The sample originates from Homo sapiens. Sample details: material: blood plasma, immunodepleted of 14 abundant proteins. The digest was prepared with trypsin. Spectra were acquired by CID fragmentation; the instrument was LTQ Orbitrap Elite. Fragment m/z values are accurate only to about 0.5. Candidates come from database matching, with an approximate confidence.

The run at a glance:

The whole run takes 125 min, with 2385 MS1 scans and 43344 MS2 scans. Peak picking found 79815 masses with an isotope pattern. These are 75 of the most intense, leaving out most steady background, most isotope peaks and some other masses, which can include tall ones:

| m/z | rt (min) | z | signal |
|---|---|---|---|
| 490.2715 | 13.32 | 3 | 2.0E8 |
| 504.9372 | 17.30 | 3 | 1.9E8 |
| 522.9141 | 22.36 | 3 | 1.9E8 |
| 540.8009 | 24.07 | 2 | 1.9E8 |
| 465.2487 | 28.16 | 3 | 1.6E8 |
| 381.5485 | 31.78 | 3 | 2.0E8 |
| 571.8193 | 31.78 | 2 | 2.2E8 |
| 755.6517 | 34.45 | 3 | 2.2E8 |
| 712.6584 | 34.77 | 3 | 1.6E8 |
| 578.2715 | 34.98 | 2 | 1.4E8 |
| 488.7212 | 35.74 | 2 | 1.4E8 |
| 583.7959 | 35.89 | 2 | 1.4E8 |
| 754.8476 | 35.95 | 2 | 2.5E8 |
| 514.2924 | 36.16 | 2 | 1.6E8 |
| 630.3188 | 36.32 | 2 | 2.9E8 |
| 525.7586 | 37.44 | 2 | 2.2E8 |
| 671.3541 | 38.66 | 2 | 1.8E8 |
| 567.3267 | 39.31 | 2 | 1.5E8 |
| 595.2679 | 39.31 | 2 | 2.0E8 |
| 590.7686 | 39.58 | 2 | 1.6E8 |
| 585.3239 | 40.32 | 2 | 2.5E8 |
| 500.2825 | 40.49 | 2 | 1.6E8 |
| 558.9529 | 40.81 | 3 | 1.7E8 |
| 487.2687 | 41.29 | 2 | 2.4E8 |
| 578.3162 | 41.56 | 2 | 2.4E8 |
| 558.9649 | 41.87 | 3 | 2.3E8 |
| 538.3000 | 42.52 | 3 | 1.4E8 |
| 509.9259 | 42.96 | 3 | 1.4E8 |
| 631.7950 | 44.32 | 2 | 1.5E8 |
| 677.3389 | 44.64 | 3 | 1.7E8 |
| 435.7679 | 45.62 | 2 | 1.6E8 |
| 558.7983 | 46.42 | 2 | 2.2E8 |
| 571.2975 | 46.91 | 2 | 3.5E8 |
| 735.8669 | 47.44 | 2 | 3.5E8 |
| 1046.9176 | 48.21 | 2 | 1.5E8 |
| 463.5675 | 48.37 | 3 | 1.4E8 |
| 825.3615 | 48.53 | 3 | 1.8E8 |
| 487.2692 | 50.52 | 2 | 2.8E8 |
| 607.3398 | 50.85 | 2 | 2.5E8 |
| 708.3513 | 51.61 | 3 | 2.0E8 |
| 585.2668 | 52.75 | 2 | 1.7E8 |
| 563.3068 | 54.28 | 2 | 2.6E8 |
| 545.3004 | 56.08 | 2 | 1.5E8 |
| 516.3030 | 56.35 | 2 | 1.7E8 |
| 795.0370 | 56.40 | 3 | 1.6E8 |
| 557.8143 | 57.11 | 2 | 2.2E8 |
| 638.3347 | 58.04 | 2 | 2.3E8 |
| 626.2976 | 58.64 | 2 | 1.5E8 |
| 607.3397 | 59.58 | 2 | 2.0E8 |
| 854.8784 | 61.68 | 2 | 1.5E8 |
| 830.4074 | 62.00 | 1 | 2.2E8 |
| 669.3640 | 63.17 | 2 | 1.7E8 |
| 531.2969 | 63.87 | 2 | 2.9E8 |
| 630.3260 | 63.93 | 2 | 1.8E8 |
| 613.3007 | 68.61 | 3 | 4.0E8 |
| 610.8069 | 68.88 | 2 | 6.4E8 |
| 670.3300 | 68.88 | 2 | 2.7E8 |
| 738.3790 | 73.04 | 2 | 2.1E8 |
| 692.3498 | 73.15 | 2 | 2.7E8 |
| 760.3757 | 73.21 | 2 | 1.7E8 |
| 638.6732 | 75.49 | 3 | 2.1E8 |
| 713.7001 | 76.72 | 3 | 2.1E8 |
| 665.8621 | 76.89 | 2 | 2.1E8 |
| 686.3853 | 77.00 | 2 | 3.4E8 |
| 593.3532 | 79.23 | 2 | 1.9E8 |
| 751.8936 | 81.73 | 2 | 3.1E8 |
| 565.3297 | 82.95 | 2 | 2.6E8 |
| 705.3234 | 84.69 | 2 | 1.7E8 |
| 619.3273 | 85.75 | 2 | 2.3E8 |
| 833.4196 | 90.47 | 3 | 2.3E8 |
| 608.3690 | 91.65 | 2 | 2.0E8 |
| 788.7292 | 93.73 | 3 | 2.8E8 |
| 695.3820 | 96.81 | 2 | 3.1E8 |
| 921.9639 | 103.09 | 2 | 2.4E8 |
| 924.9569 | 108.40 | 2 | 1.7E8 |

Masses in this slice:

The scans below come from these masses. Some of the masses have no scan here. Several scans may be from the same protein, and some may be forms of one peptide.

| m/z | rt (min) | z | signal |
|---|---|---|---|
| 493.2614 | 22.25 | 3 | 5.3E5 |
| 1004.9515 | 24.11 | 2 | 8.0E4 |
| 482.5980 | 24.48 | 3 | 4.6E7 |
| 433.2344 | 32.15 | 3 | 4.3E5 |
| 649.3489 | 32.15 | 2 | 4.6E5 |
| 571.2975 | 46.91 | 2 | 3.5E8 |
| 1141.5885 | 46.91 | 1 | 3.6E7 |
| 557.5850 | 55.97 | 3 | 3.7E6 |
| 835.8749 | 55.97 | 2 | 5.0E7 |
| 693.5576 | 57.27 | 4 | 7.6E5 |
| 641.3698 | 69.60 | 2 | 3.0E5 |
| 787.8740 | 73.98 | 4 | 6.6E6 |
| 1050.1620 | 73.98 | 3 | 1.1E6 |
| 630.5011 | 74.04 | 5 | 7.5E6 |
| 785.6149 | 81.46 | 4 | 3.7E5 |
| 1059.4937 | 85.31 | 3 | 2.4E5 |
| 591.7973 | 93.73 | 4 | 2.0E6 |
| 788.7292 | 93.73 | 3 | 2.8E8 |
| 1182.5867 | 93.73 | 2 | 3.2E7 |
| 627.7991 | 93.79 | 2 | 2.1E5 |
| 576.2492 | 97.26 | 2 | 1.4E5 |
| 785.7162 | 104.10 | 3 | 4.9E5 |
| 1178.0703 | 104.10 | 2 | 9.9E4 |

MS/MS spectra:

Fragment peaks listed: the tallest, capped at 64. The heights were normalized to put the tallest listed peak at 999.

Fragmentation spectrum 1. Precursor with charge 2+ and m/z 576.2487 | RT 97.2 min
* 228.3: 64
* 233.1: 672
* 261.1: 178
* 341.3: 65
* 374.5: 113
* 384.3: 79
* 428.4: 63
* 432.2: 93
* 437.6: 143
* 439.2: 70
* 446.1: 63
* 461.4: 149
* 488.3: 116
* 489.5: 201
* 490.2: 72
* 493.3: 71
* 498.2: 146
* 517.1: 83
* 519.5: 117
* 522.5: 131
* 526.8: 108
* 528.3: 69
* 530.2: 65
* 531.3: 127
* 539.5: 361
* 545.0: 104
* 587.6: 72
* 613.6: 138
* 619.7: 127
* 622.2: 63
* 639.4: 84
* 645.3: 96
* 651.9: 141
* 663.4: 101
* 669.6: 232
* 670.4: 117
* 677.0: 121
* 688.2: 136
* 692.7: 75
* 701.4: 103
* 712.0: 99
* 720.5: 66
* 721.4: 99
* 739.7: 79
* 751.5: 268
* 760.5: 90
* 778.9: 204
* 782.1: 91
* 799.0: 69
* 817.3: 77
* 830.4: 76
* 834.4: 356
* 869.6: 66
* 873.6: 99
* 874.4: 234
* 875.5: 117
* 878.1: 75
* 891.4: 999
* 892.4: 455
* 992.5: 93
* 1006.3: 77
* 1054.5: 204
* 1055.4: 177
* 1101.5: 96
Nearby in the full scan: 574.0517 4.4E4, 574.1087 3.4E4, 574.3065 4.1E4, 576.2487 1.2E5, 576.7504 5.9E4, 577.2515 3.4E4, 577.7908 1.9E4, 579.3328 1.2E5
Annotated peaks:
  432.2 y4
  834.4 y8
  891.4 y9
  1054.5 y10
  663.4 b6
  720.5 b7
  517.1 b5-H2O
  645.3 b6-H2O
  233.1 a2
  261.1 b2 or y2
  874.4 y9-NH3 or b9-NH3
  892.4 y9 isotope
Suggested sequence: PYGGC[Carbamidomethyl]QGNGNK - almost certain
Source protein: Protein AMBP (AMBP, P02760)

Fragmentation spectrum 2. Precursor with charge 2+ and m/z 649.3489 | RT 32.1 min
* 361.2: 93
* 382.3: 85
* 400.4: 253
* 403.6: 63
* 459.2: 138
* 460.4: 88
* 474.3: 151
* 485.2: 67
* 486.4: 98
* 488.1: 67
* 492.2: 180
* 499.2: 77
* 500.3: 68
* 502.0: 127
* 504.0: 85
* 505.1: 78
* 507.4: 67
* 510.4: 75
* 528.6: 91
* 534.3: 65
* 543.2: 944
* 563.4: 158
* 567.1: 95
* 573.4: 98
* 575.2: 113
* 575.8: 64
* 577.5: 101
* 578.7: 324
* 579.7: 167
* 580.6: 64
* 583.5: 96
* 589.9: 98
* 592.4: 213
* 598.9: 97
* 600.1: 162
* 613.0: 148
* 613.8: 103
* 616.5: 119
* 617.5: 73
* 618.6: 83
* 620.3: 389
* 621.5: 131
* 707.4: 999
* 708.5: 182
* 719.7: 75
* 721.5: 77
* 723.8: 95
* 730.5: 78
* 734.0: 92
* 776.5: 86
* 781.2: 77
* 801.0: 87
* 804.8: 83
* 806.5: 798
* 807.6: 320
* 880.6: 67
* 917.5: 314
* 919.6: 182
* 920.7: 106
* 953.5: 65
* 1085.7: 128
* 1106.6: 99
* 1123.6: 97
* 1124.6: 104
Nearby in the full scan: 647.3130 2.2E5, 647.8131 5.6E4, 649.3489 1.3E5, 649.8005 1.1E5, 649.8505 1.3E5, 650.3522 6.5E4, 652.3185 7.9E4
Annotated peaks:
  400.4 y3
  563.4 y4
  620.3 y5
  707.4 y6
  806.5 y7
  919.6 y8
  592.4 y10++
  492.2 b5
  1123.6 b11
  382.3 y3-H2O
  361.2 b4-H2O
  474.3 b5-H2O
  573.4 b6-H2O
  880.6 b9-H2O
  1106.6 b11-NH3
  621.5 y5 isotope
  708.5 y6 isotope
  807.6 y7 isotope
  920.7 y8 isotope
Suggested sequence: GGYTLVSGYPKR - almost certain
Source protein: Hemopexin (HPX, P02790)

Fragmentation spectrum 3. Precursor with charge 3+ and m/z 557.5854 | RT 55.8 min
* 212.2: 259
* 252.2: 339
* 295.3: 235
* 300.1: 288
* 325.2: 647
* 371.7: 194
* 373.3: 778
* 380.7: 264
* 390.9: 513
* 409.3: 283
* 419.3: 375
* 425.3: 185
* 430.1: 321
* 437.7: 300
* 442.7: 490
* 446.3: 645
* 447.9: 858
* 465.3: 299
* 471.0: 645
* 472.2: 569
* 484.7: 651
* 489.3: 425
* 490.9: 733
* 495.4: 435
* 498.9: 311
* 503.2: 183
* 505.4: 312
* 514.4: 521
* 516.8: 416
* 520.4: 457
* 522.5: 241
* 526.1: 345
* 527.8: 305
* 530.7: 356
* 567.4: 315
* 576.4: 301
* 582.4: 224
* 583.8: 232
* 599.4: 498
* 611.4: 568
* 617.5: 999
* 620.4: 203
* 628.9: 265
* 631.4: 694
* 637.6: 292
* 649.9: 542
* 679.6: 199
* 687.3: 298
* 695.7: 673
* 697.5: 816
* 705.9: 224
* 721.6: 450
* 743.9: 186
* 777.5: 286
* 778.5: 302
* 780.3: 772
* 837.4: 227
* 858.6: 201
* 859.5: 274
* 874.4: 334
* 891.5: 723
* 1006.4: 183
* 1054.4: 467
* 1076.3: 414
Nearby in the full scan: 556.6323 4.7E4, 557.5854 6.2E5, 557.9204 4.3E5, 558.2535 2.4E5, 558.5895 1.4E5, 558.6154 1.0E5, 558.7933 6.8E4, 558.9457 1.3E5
Annotated peaks:
  489.3 y5
  777.5 y7
  891.5 y9
  446.3 y9++
  576.4 y11++
  649.9 y12++
  373.3 b3
  520.4 b4
  780.3 b6
  837.4 b7
  419.3 b7++
  447.9 b8++
  620.4 b11++
  705.9 b13++
  527.8 y10++ or b9++
  599.4 y6-H2O or b5-H2O
  617.5 y6 or b5
  1054.4 y10 or b9
Suggested sequence: C[Carbamidomethyl]VLFPYGGC[Carbamidomethyl]QGNGNK - almost certain
Source protein: Protein AMBP (AMBP, P02760)

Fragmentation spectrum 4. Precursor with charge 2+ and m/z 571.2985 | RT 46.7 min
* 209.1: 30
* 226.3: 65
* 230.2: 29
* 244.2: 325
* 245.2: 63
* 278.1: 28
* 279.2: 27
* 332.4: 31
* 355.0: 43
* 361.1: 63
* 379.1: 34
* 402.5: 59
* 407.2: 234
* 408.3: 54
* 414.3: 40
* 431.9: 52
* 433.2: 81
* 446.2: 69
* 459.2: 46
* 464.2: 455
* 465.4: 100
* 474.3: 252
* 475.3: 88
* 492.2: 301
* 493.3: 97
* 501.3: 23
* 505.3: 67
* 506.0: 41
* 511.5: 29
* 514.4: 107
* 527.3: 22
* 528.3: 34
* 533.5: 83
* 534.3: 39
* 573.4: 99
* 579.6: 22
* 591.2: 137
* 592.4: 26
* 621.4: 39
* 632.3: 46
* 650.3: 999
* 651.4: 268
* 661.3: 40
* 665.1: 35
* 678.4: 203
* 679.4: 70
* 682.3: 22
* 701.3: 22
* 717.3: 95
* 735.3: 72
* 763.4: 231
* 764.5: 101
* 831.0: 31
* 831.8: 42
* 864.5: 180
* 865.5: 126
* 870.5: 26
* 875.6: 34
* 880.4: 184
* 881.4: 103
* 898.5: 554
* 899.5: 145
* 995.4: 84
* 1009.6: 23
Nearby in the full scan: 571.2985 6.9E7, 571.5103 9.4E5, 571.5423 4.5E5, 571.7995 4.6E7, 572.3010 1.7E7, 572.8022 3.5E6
Relative to scan 2, this peptide measures about 156.10 Da lighter. The peaks in common include scan 2's b5. Moved by the same mass: scan 2's y3 to 244.2 (y2 here), y4 to 407.2 (y3 here), y5 to 464.2 (y4 here), y7 to 650.3 (y6 here), y8 to 763.4 (y7 here).
Annotated peaks:
  244.2 y2
  407.2 y3
  464.2 y4
  650.3 y6
  763.4 y7
  864.5 y8
  514.4 y9++
  278.1 b3
  379.1 b4
  492.2 b5
  591.2 b6
  678.4 b7
  735.3 b8
  898.5 b9
  995.4 b10
  446.2 y4-H2O
  632.3 y6-H2O
  361.1 b4-H2O
  474.3 b5-H2O
  573.4 b6-H2O
  717.3 b8-H2O
  880.4 b9-H2O
  870.5 a9
  408.3 y3 isotope
  475.3 b5-H2O isotope
  493.3 b5 isotope
  592.4 b6 isotope
  651.4 y6 isotope
  679.4 b7 isotope
  764.5 y7 isotope
  865.5 y8 isotope
  881.4 b9-H2O isotope
  899.5 b9 isotope
Suggested sequence: GGYTLVSGYPK - almost certain
Source protein: Hemopexin (HPX, P02790)

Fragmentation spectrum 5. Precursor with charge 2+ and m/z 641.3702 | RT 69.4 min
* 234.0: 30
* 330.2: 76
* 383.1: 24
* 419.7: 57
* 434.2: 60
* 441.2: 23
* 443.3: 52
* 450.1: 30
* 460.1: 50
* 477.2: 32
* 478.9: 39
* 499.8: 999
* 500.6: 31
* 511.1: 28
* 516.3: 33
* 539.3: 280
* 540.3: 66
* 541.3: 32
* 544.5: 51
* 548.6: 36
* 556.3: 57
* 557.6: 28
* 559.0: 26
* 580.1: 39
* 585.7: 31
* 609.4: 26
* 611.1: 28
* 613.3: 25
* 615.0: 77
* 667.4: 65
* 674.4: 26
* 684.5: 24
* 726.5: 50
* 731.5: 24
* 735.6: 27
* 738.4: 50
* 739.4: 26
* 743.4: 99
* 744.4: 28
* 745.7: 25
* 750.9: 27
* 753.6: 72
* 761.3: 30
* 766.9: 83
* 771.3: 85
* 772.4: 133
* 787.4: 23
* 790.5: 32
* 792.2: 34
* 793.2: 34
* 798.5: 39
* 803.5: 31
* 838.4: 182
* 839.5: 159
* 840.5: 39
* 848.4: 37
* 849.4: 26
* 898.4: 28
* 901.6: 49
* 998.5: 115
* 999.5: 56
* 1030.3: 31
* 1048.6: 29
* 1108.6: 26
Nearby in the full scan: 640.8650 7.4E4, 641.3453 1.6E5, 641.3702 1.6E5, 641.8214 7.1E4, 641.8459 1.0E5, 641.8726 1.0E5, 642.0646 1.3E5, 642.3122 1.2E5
Annotated peaks:
  539.3 y5
  667.4 y6
  738.4 y7
  901.6 y8
  998.5 y9
  499.8 y9++
  743.4 b7
  516.3 a5
  540.3 y5 isotope
  739.4 y7 isotope
  744.4 b7 isotope
  999.5 y9 isotope
Suggested sequence: LGIPYAQPPLGR - almost certain
Source protein: Cholinesterase (BCHE, P06276)

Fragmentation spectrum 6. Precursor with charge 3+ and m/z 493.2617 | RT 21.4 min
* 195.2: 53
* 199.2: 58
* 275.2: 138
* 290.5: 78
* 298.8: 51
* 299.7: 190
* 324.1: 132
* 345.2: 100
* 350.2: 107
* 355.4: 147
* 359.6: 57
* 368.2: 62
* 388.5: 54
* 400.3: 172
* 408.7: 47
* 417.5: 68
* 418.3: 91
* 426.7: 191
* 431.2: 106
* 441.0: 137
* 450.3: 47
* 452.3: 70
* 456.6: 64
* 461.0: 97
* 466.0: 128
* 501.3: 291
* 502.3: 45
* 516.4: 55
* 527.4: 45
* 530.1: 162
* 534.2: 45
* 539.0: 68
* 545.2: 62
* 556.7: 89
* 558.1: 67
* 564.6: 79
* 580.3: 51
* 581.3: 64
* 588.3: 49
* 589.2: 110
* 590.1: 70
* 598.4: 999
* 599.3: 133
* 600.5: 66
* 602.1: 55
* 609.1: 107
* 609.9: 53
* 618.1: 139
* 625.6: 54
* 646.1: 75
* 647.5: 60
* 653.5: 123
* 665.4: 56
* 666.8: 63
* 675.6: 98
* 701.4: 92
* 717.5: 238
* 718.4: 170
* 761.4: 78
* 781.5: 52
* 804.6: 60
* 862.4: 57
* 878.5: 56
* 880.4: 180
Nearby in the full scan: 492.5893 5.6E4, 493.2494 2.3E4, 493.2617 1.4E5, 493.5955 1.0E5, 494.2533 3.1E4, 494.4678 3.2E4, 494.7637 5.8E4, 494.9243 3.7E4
Annotated peaks:
  275.2 y2
  501.3 y4
  598.4 y5
  299.7 y5++
  761.4 y6
  431.2 y7++
  653.5 y10++
  400.3 b4
  880.4 b7
  441.0 b7++
  350.2 b6-H2O++
  862.4 b7-H2O
  502.3 y4 isotope
  599.3 y5 isotope
Suggested sequence: GDKVW[Dioxidation]VYPPEKK - highly likely
Source protein: Hemopexin (HPX, P02790)

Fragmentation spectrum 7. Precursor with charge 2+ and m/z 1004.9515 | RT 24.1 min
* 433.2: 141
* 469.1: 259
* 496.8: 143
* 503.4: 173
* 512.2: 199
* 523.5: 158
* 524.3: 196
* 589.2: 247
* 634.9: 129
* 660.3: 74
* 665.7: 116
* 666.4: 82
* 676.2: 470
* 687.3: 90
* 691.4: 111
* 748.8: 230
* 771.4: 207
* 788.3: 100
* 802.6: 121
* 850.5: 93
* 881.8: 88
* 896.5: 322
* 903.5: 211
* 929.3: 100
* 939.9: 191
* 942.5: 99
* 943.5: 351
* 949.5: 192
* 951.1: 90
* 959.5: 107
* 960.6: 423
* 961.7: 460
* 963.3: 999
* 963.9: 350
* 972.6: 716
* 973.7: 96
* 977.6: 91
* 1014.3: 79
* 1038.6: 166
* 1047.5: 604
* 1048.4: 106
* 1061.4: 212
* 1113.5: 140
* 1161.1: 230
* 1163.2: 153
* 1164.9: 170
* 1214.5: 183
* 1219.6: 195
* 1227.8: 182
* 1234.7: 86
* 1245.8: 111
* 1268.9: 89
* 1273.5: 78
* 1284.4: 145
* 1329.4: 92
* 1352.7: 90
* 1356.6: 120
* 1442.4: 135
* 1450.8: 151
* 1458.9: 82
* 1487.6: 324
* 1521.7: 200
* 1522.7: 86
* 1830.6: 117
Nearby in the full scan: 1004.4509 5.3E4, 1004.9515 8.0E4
Annotated peaks:
  503.4 y4
  903.5 y8
  960.6 y9
  1047.5 y10
  524.3 y10++
  1219.6 y12
  1450.8 y14
  1521.7 y15
  942.5 y9-H2O
  1273.5 y13-NH3
  771.4 b8-H2O
  1487.6 b16-H2O
  943.5 y9-NH3 or b10-H2O
  1522.7 y15 isotope
Suggested sequence: EGGKDAC[Carbamidomethyl]AGDSGGPM[Oxidation]VTLNR picked at isotope +1 - highly likely
Source protein: Mannan-binding lectin serine protease 1 (MASP1, P48740)

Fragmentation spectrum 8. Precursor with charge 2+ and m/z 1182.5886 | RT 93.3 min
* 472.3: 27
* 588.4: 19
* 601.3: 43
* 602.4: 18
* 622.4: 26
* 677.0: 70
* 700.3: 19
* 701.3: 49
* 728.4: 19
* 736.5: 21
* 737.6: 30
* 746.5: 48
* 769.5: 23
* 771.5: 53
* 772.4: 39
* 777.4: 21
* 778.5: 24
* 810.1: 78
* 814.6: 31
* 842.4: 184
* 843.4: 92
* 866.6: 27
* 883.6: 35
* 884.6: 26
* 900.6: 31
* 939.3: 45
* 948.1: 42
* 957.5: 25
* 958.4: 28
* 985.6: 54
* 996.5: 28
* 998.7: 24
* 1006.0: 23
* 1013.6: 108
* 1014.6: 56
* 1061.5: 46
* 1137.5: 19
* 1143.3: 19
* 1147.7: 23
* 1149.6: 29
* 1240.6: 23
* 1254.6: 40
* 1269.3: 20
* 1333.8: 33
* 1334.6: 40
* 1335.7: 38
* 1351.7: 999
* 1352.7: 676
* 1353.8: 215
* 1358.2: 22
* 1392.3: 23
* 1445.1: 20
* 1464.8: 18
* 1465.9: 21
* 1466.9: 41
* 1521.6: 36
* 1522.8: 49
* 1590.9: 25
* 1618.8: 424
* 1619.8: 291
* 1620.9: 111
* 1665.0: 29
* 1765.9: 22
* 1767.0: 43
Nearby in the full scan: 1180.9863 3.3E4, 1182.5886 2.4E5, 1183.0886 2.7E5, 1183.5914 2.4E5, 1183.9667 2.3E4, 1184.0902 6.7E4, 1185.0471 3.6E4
Annotated peaks:
  472.3 y3
  601.3 y4
  700.3 y5
  771.5 y6
  842.4 y7
  957.5 y8
  1254.6 y11
  1351.7 y12
  1618.8 y15
  810.1 y15++
  1765.9 y16
  948.1 y17++
  746.5 b6
  1013.6 b9
  1522.8 b14
  1149.6 y10-H2O
  1333.8 y12-H2O
  1334.6 y12-NH3
  728.4 b6-H2O
  996.5 b9-NH3
  985.6 a9
  602.4 y4 isotope
  1014.6 b9 isotope
  1335.7 y12-NH3 isotope
  1352.7 y12 isotope
  1619.8 y15 isotope
Suggested sequence: LLQDEFPGIPSPLDAAVEC[Carbamidomethyl]HR - almost certain
Source protein: Hemopexin (HPX, P02790)

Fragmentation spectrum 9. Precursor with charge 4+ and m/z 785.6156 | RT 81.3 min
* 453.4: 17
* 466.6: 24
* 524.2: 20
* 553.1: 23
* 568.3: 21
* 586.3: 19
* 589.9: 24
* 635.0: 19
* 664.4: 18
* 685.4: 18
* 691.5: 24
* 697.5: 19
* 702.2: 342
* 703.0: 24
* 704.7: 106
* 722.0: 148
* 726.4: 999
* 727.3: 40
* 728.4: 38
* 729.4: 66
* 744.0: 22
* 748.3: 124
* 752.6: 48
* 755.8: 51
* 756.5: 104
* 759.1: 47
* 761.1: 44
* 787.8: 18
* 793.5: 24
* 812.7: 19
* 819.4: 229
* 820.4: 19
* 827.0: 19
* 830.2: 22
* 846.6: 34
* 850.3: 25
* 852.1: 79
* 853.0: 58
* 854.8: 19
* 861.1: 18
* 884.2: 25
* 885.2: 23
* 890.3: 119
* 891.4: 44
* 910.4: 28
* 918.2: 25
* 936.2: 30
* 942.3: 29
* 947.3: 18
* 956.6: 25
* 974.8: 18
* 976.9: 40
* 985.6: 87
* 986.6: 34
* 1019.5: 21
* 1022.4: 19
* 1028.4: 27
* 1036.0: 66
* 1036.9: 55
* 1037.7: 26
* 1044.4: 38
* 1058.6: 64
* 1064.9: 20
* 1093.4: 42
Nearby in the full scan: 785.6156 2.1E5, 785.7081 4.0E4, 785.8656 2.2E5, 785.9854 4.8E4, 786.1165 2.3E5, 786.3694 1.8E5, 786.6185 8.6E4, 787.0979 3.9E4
Annotated peaks:
  524.2 y3
  819.4 y6
  985.6 y17++
  956.6 b9
  744.0 b14++
  568.3 b5-H2O
  820.4 y6 isotope
Suggested sequence: C[Trioxidation]SPHLVLSALTSDNHGATYAFSGTHYWR - more likely than not
Source protein: Hemopexin (HPX, P02790), if the peptide is right

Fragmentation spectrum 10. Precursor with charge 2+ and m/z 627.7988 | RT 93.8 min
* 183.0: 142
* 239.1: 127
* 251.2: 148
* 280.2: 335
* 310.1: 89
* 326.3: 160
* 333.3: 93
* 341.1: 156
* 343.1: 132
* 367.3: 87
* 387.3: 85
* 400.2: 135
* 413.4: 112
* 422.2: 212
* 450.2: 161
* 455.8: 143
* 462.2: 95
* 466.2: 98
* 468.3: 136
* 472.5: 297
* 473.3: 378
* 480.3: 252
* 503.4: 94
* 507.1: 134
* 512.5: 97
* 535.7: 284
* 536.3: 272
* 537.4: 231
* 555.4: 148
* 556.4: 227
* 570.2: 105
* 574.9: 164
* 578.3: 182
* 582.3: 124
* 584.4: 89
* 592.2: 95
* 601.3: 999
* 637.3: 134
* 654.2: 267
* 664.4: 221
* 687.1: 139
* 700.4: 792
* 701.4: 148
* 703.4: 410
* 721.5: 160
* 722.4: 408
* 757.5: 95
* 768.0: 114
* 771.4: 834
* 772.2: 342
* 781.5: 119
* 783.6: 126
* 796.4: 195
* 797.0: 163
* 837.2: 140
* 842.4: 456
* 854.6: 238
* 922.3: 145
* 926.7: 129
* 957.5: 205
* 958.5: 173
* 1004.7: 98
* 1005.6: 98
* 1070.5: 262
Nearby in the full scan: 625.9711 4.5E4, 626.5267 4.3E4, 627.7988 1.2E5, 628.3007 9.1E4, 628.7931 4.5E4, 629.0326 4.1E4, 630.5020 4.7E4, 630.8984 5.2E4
Compared with scan 8, the neutral mass is about 1109.58 Da lighter. The peaks in common include scan 8's y4, y5, y6, y7 and y8.
Annotated peaks:
  601.3 y4
  700.4 y5
  771.4 y6
  842.4 y7
  957.5 y8
  1070.5 y9
  555.4 b6
  280.2 b3-H2O
  466.2 b5-H2O
  701.4 y5 isotope
  772.2 y6 isotope
Suggested sequence: SPLDAAVEC[Carbamidomethyl]HR - almost certain
Source protein: Hemopexin (HPX, P02790)

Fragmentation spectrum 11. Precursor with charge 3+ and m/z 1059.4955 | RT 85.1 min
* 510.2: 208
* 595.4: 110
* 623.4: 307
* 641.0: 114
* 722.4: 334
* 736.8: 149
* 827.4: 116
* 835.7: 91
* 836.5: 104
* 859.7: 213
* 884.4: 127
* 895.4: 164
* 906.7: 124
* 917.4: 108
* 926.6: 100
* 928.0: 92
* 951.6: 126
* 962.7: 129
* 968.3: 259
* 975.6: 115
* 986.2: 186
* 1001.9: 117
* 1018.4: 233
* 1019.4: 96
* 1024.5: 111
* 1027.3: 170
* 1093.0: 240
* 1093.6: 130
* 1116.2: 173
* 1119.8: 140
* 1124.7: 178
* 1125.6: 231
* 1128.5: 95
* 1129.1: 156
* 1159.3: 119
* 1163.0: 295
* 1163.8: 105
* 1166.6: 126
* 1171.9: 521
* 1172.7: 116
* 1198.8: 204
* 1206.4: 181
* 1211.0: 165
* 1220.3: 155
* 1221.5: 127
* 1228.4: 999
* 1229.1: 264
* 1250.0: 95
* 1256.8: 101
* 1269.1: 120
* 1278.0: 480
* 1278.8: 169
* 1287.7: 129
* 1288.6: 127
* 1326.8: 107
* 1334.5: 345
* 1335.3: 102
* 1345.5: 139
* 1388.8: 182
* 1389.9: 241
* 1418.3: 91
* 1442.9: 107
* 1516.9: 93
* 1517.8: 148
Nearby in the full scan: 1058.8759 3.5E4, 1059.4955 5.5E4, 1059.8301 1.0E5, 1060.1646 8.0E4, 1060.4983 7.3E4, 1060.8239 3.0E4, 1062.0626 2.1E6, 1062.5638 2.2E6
Annotated peaks:
  1124.7 y9
  1287.7 y10
  1388.8 y11
  1516.9 y13
  827.4 y14++
  1128.5 y20++
  1171.9 y21++
  1228.4 y22++
  1278.0 y23++
  1334.5 y24++
  510.2 b4
  623.4 b5
  722.4 b6
  835.7 b7
  859.7 b16++
  975.6 b9-H2O
  595.4 a5 or b11-H2O++
  1027.3 b19++ or y18-H2O++
  1288.6 y10 isotope
Suggested sequence: [Formyl]-C[Carbamidomethyl]SPHLVLSALTSDNHGATYAFSGTHYWR - more likely than not; else C[Carbamidomethyl]S[Formyl]PHLVLSALTSDNHGATYAFSGTHYWR - less likely
Localization is not certain.
Source protein: Hemopexin (HPX, P02790)

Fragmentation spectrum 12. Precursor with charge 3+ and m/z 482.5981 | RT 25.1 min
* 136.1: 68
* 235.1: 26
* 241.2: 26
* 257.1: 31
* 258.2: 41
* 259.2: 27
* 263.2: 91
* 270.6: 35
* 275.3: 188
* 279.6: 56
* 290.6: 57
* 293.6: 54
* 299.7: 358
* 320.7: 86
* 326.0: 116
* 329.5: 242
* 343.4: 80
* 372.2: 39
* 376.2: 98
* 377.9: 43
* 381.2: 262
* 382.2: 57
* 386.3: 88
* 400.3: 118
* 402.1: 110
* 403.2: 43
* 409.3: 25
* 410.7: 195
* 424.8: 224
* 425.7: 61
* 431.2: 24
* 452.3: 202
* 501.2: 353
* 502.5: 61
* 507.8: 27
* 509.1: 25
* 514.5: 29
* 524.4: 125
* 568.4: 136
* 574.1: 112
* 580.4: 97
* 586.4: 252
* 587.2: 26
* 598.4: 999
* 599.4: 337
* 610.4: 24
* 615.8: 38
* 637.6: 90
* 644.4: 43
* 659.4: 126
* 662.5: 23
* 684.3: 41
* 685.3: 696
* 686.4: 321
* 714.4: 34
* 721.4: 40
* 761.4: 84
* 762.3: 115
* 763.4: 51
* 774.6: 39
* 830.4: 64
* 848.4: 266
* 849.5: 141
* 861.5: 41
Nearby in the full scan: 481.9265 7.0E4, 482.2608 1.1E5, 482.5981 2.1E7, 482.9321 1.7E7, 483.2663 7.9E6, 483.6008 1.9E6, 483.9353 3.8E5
Compared with scan 6, this peptide measures about 31.99 Da lighter. Recurring here: that scan's b4, y2, y4, y5, y5++ and y6. Moved by the same mass, divided by the ion's charge: that scan's b7 to 848.4, b7++ to 424.8, y10++ to 637.6.
Annotated peaks:
  275.3 y2
  501.2 y4
  598.4 y5
  299.7 y5++
  761.4 y6
  381.2 y6++
  637.6 y10++
  400.3 b4
  685.3 b6
  343.4 b6++
  848.4 b7
  424.8 b7++
  258.2 y2-NH3
  386.3 y3-H2O
  580.4 y5-H2O
  568.4 b5-H2O
  830.4 b7-H2O
  586.4 b5 or b10++
  136.1 imm. Y
  599.4 y5 isotope
  686.4 b6 isotope
  849.5 b7 isotope
Suggested sequence: GDKVWVYPPEKK - almost certain
Source protein: Hemopexin (HPX, P02790)

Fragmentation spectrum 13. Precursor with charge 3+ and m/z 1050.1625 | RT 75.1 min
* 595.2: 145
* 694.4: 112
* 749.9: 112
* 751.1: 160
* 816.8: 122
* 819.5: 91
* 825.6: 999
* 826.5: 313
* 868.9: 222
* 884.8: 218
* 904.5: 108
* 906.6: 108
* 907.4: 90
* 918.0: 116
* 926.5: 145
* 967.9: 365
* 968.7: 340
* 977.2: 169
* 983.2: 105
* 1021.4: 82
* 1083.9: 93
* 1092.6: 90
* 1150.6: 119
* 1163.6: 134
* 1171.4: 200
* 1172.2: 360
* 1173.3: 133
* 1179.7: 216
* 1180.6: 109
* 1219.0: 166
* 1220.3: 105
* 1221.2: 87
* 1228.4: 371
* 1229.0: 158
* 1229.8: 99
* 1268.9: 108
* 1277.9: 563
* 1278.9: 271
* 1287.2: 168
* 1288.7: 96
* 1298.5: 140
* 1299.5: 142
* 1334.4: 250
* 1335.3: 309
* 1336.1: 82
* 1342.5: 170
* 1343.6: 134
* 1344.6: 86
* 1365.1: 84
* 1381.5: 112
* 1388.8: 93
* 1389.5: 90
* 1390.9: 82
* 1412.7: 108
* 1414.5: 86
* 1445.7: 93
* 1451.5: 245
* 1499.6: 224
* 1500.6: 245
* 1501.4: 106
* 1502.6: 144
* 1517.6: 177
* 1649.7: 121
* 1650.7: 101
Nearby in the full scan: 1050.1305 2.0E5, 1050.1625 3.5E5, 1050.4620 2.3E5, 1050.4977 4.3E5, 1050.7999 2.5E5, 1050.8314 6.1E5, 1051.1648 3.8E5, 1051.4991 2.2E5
Annotated peaks:
  819.5 y6
  906.6 y7
  1388.8 y11
  884.8 y15++
  1092.6 y19++
  1171.4 y21++
  1228.4 y22++
  1277.9 y23++
  1334.4 y24++
  1451.5 y26++
  967.9 y26+++
  595.2 b5
  694.4 b6
  1179.7 b11
  1381.5 b13
  816.8 b15++
  1499.6 y13-NH3
  1180.6 b11 isotope
  1500.6 y13-NH3 isotope
Suggested sequence: C[Carbamidomethyl]SPHLVLSALTSDNHGATYAFSGTHYWR - highly likely
Source protein: Hemopexin (HPX, P02790)

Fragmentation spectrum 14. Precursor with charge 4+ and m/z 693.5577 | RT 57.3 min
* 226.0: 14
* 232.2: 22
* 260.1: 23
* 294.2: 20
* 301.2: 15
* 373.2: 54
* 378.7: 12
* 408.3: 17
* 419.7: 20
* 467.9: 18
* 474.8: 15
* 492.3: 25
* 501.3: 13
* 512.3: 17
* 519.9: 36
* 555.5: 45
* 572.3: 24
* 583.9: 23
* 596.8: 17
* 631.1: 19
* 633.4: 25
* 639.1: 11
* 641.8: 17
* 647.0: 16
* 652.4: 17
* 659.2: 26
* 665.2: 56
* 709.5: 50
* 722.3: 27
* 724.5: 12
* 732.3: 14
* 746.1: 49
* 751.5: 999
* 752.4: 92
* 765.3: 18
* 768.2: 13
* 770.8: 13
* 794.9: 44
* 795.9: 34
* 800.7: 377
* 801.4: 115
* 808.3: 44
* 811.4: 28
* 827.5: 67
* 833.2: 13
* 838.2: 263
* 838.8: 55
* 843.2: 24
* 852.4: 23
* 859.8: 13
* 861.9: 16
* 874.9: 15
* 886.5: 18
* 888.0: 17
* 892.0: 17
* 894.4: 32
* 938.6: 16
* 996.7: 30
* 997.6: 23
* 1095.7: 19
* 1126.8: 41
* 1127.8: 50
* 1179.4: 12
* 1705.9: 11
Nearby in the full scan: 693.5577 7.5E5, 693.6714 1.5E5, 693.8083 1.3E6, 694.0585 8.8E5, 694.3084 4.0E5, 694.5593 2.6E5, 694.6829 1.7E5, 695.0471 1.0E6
Against scan 3, the neutral mass is about 1100.47 Da heavier. The peaks in common include scan 3's b3. Moved by the same mass, divided by the ion's charge: that scan's y9++ to 996.7 (y17++ here), y11++ to 1126.8 (y19++ here).
Annotated peaks:
  808.3 y6
  709.5 y11++
  996.7 y17++
  1126.8 y19++
  751.5 y19+++
  800.7 y20+++
  838.2 y21+++
  260.1 b2
  373.2 b3
  894.4 b8
  827.5 b15++
  232.2 a2
  492.3 a4
Suggested sequence: C[Carbamidomethyl]VLFPYGGC[Carbamidomethyl]QGN[Deamidated]GNKFYSEKEC[Carbamidomethyl]R - more likely than not; else C[Carbamidomethyl]VLFPYGGC[Carbamidomethyl]Q[Deamidated]GNGNKFYSEKEC[Carbamidomethyl]R - less likely; else C[Carbamidomethyl]VLFPYGGC[Carbamidomethyl]QGNGN[Deamidated]KFYSEKEC[Carbamidomethyl]R - less likely
Localization is not certain.
Source protein: Protein AMBP (AMBP, P02760)

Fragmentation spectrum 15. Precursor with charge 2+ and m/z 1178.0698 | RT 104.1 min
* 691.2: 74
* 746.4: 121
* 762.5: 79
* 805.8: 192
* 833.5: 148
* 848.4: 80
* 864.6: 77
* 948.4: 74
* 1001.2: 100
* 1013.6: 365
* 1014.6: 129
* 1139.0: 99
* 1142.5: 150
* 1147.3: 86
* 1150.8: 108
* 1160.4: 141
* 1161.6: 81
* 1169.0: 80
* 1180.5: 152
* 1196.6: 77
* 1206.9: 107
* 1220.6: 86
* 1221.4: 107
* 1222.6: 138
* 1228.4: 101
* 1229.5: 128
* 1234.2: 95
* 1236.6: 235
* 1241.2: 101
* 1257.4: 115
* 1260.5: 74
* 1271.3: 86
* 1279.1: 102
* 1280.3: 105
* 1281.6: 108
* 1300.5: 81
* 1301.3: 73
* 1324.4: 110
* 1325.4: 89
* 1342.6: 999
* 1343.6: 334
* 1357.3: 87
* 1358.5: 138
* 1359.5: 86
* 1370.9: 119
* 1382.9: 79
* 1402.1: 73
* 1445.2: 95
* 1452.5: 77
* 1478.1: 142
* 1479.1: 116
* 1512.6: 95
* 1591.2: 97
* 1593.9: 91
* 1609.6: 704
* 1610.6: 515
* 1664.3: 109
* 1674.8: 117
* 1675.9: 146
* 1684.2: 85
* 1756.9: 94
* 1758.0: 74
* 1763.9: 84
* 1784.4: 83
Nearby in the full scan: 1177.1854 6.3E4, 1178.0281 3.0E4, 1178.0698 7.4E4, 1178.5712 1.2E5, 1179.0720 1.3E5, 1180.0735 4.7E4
Relative to scan 8, the neutral mass is about 9.04 Da lighter. Recurring here: that scan's b6 and b9. Shifted by that mass: scan 8's y5 to 691.2, y6 to 762.5, y7 to 833.5, y8 to 948.4, y12 to 1342.6.
Annotated peaks:
  691.2 y5
  762.5 y6
  833.5 y7
  948.4 y8
  1342.6 y12
  1512.6 y14
  1609.6 y15
  1756.9 y16
  1001.2 y18++
  746.4 b6
  1013.6 b9
  1593.9 b15
  1763.9 b17
  1180.5 b11-NH3
  1169.0 precursor-H2O++
  1014.6 b9 isotope
  1343.6 y12 isotope
  1610.6 y15 isotope
  1758.0 y16 isotope
Suggested sequence: LLQDEFPGIPSPLDAAVEC[Trioxidation]HR - highly likely
Source protein: Hemopexin (HPX, P02790)

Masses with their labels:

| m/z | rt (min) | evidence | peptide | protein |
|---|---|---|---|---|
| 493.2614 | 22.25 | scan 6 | GDKVW[Dioxidation]VYPPEKK | HPX |
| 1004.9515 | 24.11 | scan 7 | EGGKDAC[Carbamidomethyl]AGDSGGPM[Oxidation]VTLNR picked at isotope +1 | MASP1 |
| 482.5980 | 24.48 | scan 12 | GDKVWVYPPEKK | HPX |
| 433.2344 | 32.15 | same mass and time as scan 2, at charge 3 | GGYTLVSGYPKR | HPX |
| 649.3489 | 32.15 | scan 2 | GGYTLVSGYPKR | HPX |
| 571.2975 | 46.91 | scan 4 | GGYTLVSGYPK | HPX |
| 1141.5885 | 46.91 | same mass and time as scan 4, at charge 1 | GGYTLVSGYPK | HPX |
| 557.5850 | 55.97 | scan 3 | C[Carbamidomethyl]VLFPYGGC[Carbamidomethyl]QGNGNK | AMBP |
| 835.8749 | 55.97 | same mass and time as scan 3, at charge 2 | C[Carbamidomethyl]VLFPYGGC[Carbamidomethyl]QGNGNK | AMBP |
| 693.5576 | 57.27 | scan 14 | C[Carbamidomethyl]VLFPYGGC[Carbamidomethyl]QGN[Deamidated]GNKFYSEKEC[Carbamidomethyl]R (site uncertain) | AMBP |
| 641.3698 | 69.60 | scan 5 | LGIPYAQPPLGR | BCHE |
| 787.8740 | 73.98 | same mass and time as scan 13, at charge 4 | C[Carbamidomethyl]SPHLVLSALTSDNHGATYAFSGTHYWR | HPX |
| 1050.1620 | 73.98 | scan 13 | C[Carbamidomethyl]SPHLVLSALTSDNHGATYAFSGTHYWR | HPX |
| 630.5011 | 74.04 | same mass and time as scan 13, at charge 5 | C[Carbamidomethyl]SPHLVLSALTSDNHGATYAFSGTHYWR | HPX |
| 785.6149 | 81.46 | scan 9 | C[Trioxidation]SPHLVLSALTSDNHGATYAFSGTHYWR (uncertain) | HPX, if the peptide is right |
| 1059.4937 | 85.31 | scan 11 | [Formyl]-C[Carbamidomethyl]SPHLVLSALTSDNHGATYAFSGTHYWR (site uncertain) | HPX |
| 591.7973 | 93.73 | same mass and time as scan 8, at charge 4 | LLQDEFPGIPSPLDAAVEC[Carbamidomethyl]HR | HPX |
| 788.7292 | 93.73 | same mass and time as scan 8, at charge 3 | LLQDEFPGIPSPLDAAVEC[Carbamidomethyl]HR | HPX |
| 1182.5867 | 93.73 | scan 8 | LLQDEFPGIPSPLDAAVEC[Carbamidomethyl]HR | HPX |
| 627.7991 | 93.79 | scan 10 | SPLDAAVEC[Carbamidomethyl]HR | HPX |
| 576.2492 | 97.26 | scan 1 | PYGGC[Carbamidomethyl]QGNGNK | AMBP |
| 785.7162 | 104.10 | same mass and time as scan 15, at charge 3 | LLQDEFPGIPSPLDAAVEC[Trioxidation]HR | HPX |
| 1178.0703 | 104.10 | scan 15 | LLQDEFPGIPSPLDAAVEC[Trioxidation]HR | HPX |

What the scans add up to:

- Scans 1, 3 and 14: 3 peptides of Protein AMBP (AMBP, P02760). These scans cover residues 312-334 of its 352 residues.
- Scans 2, 4, 6, 8, 10, 11, 12, 13 and 15: 6 peptides of Hemopexin (HPX, P02790). These scans cover residues 113-124, 131-151, 257-284 and 333-344 of its 462 residues. Scan 9 may belong here too.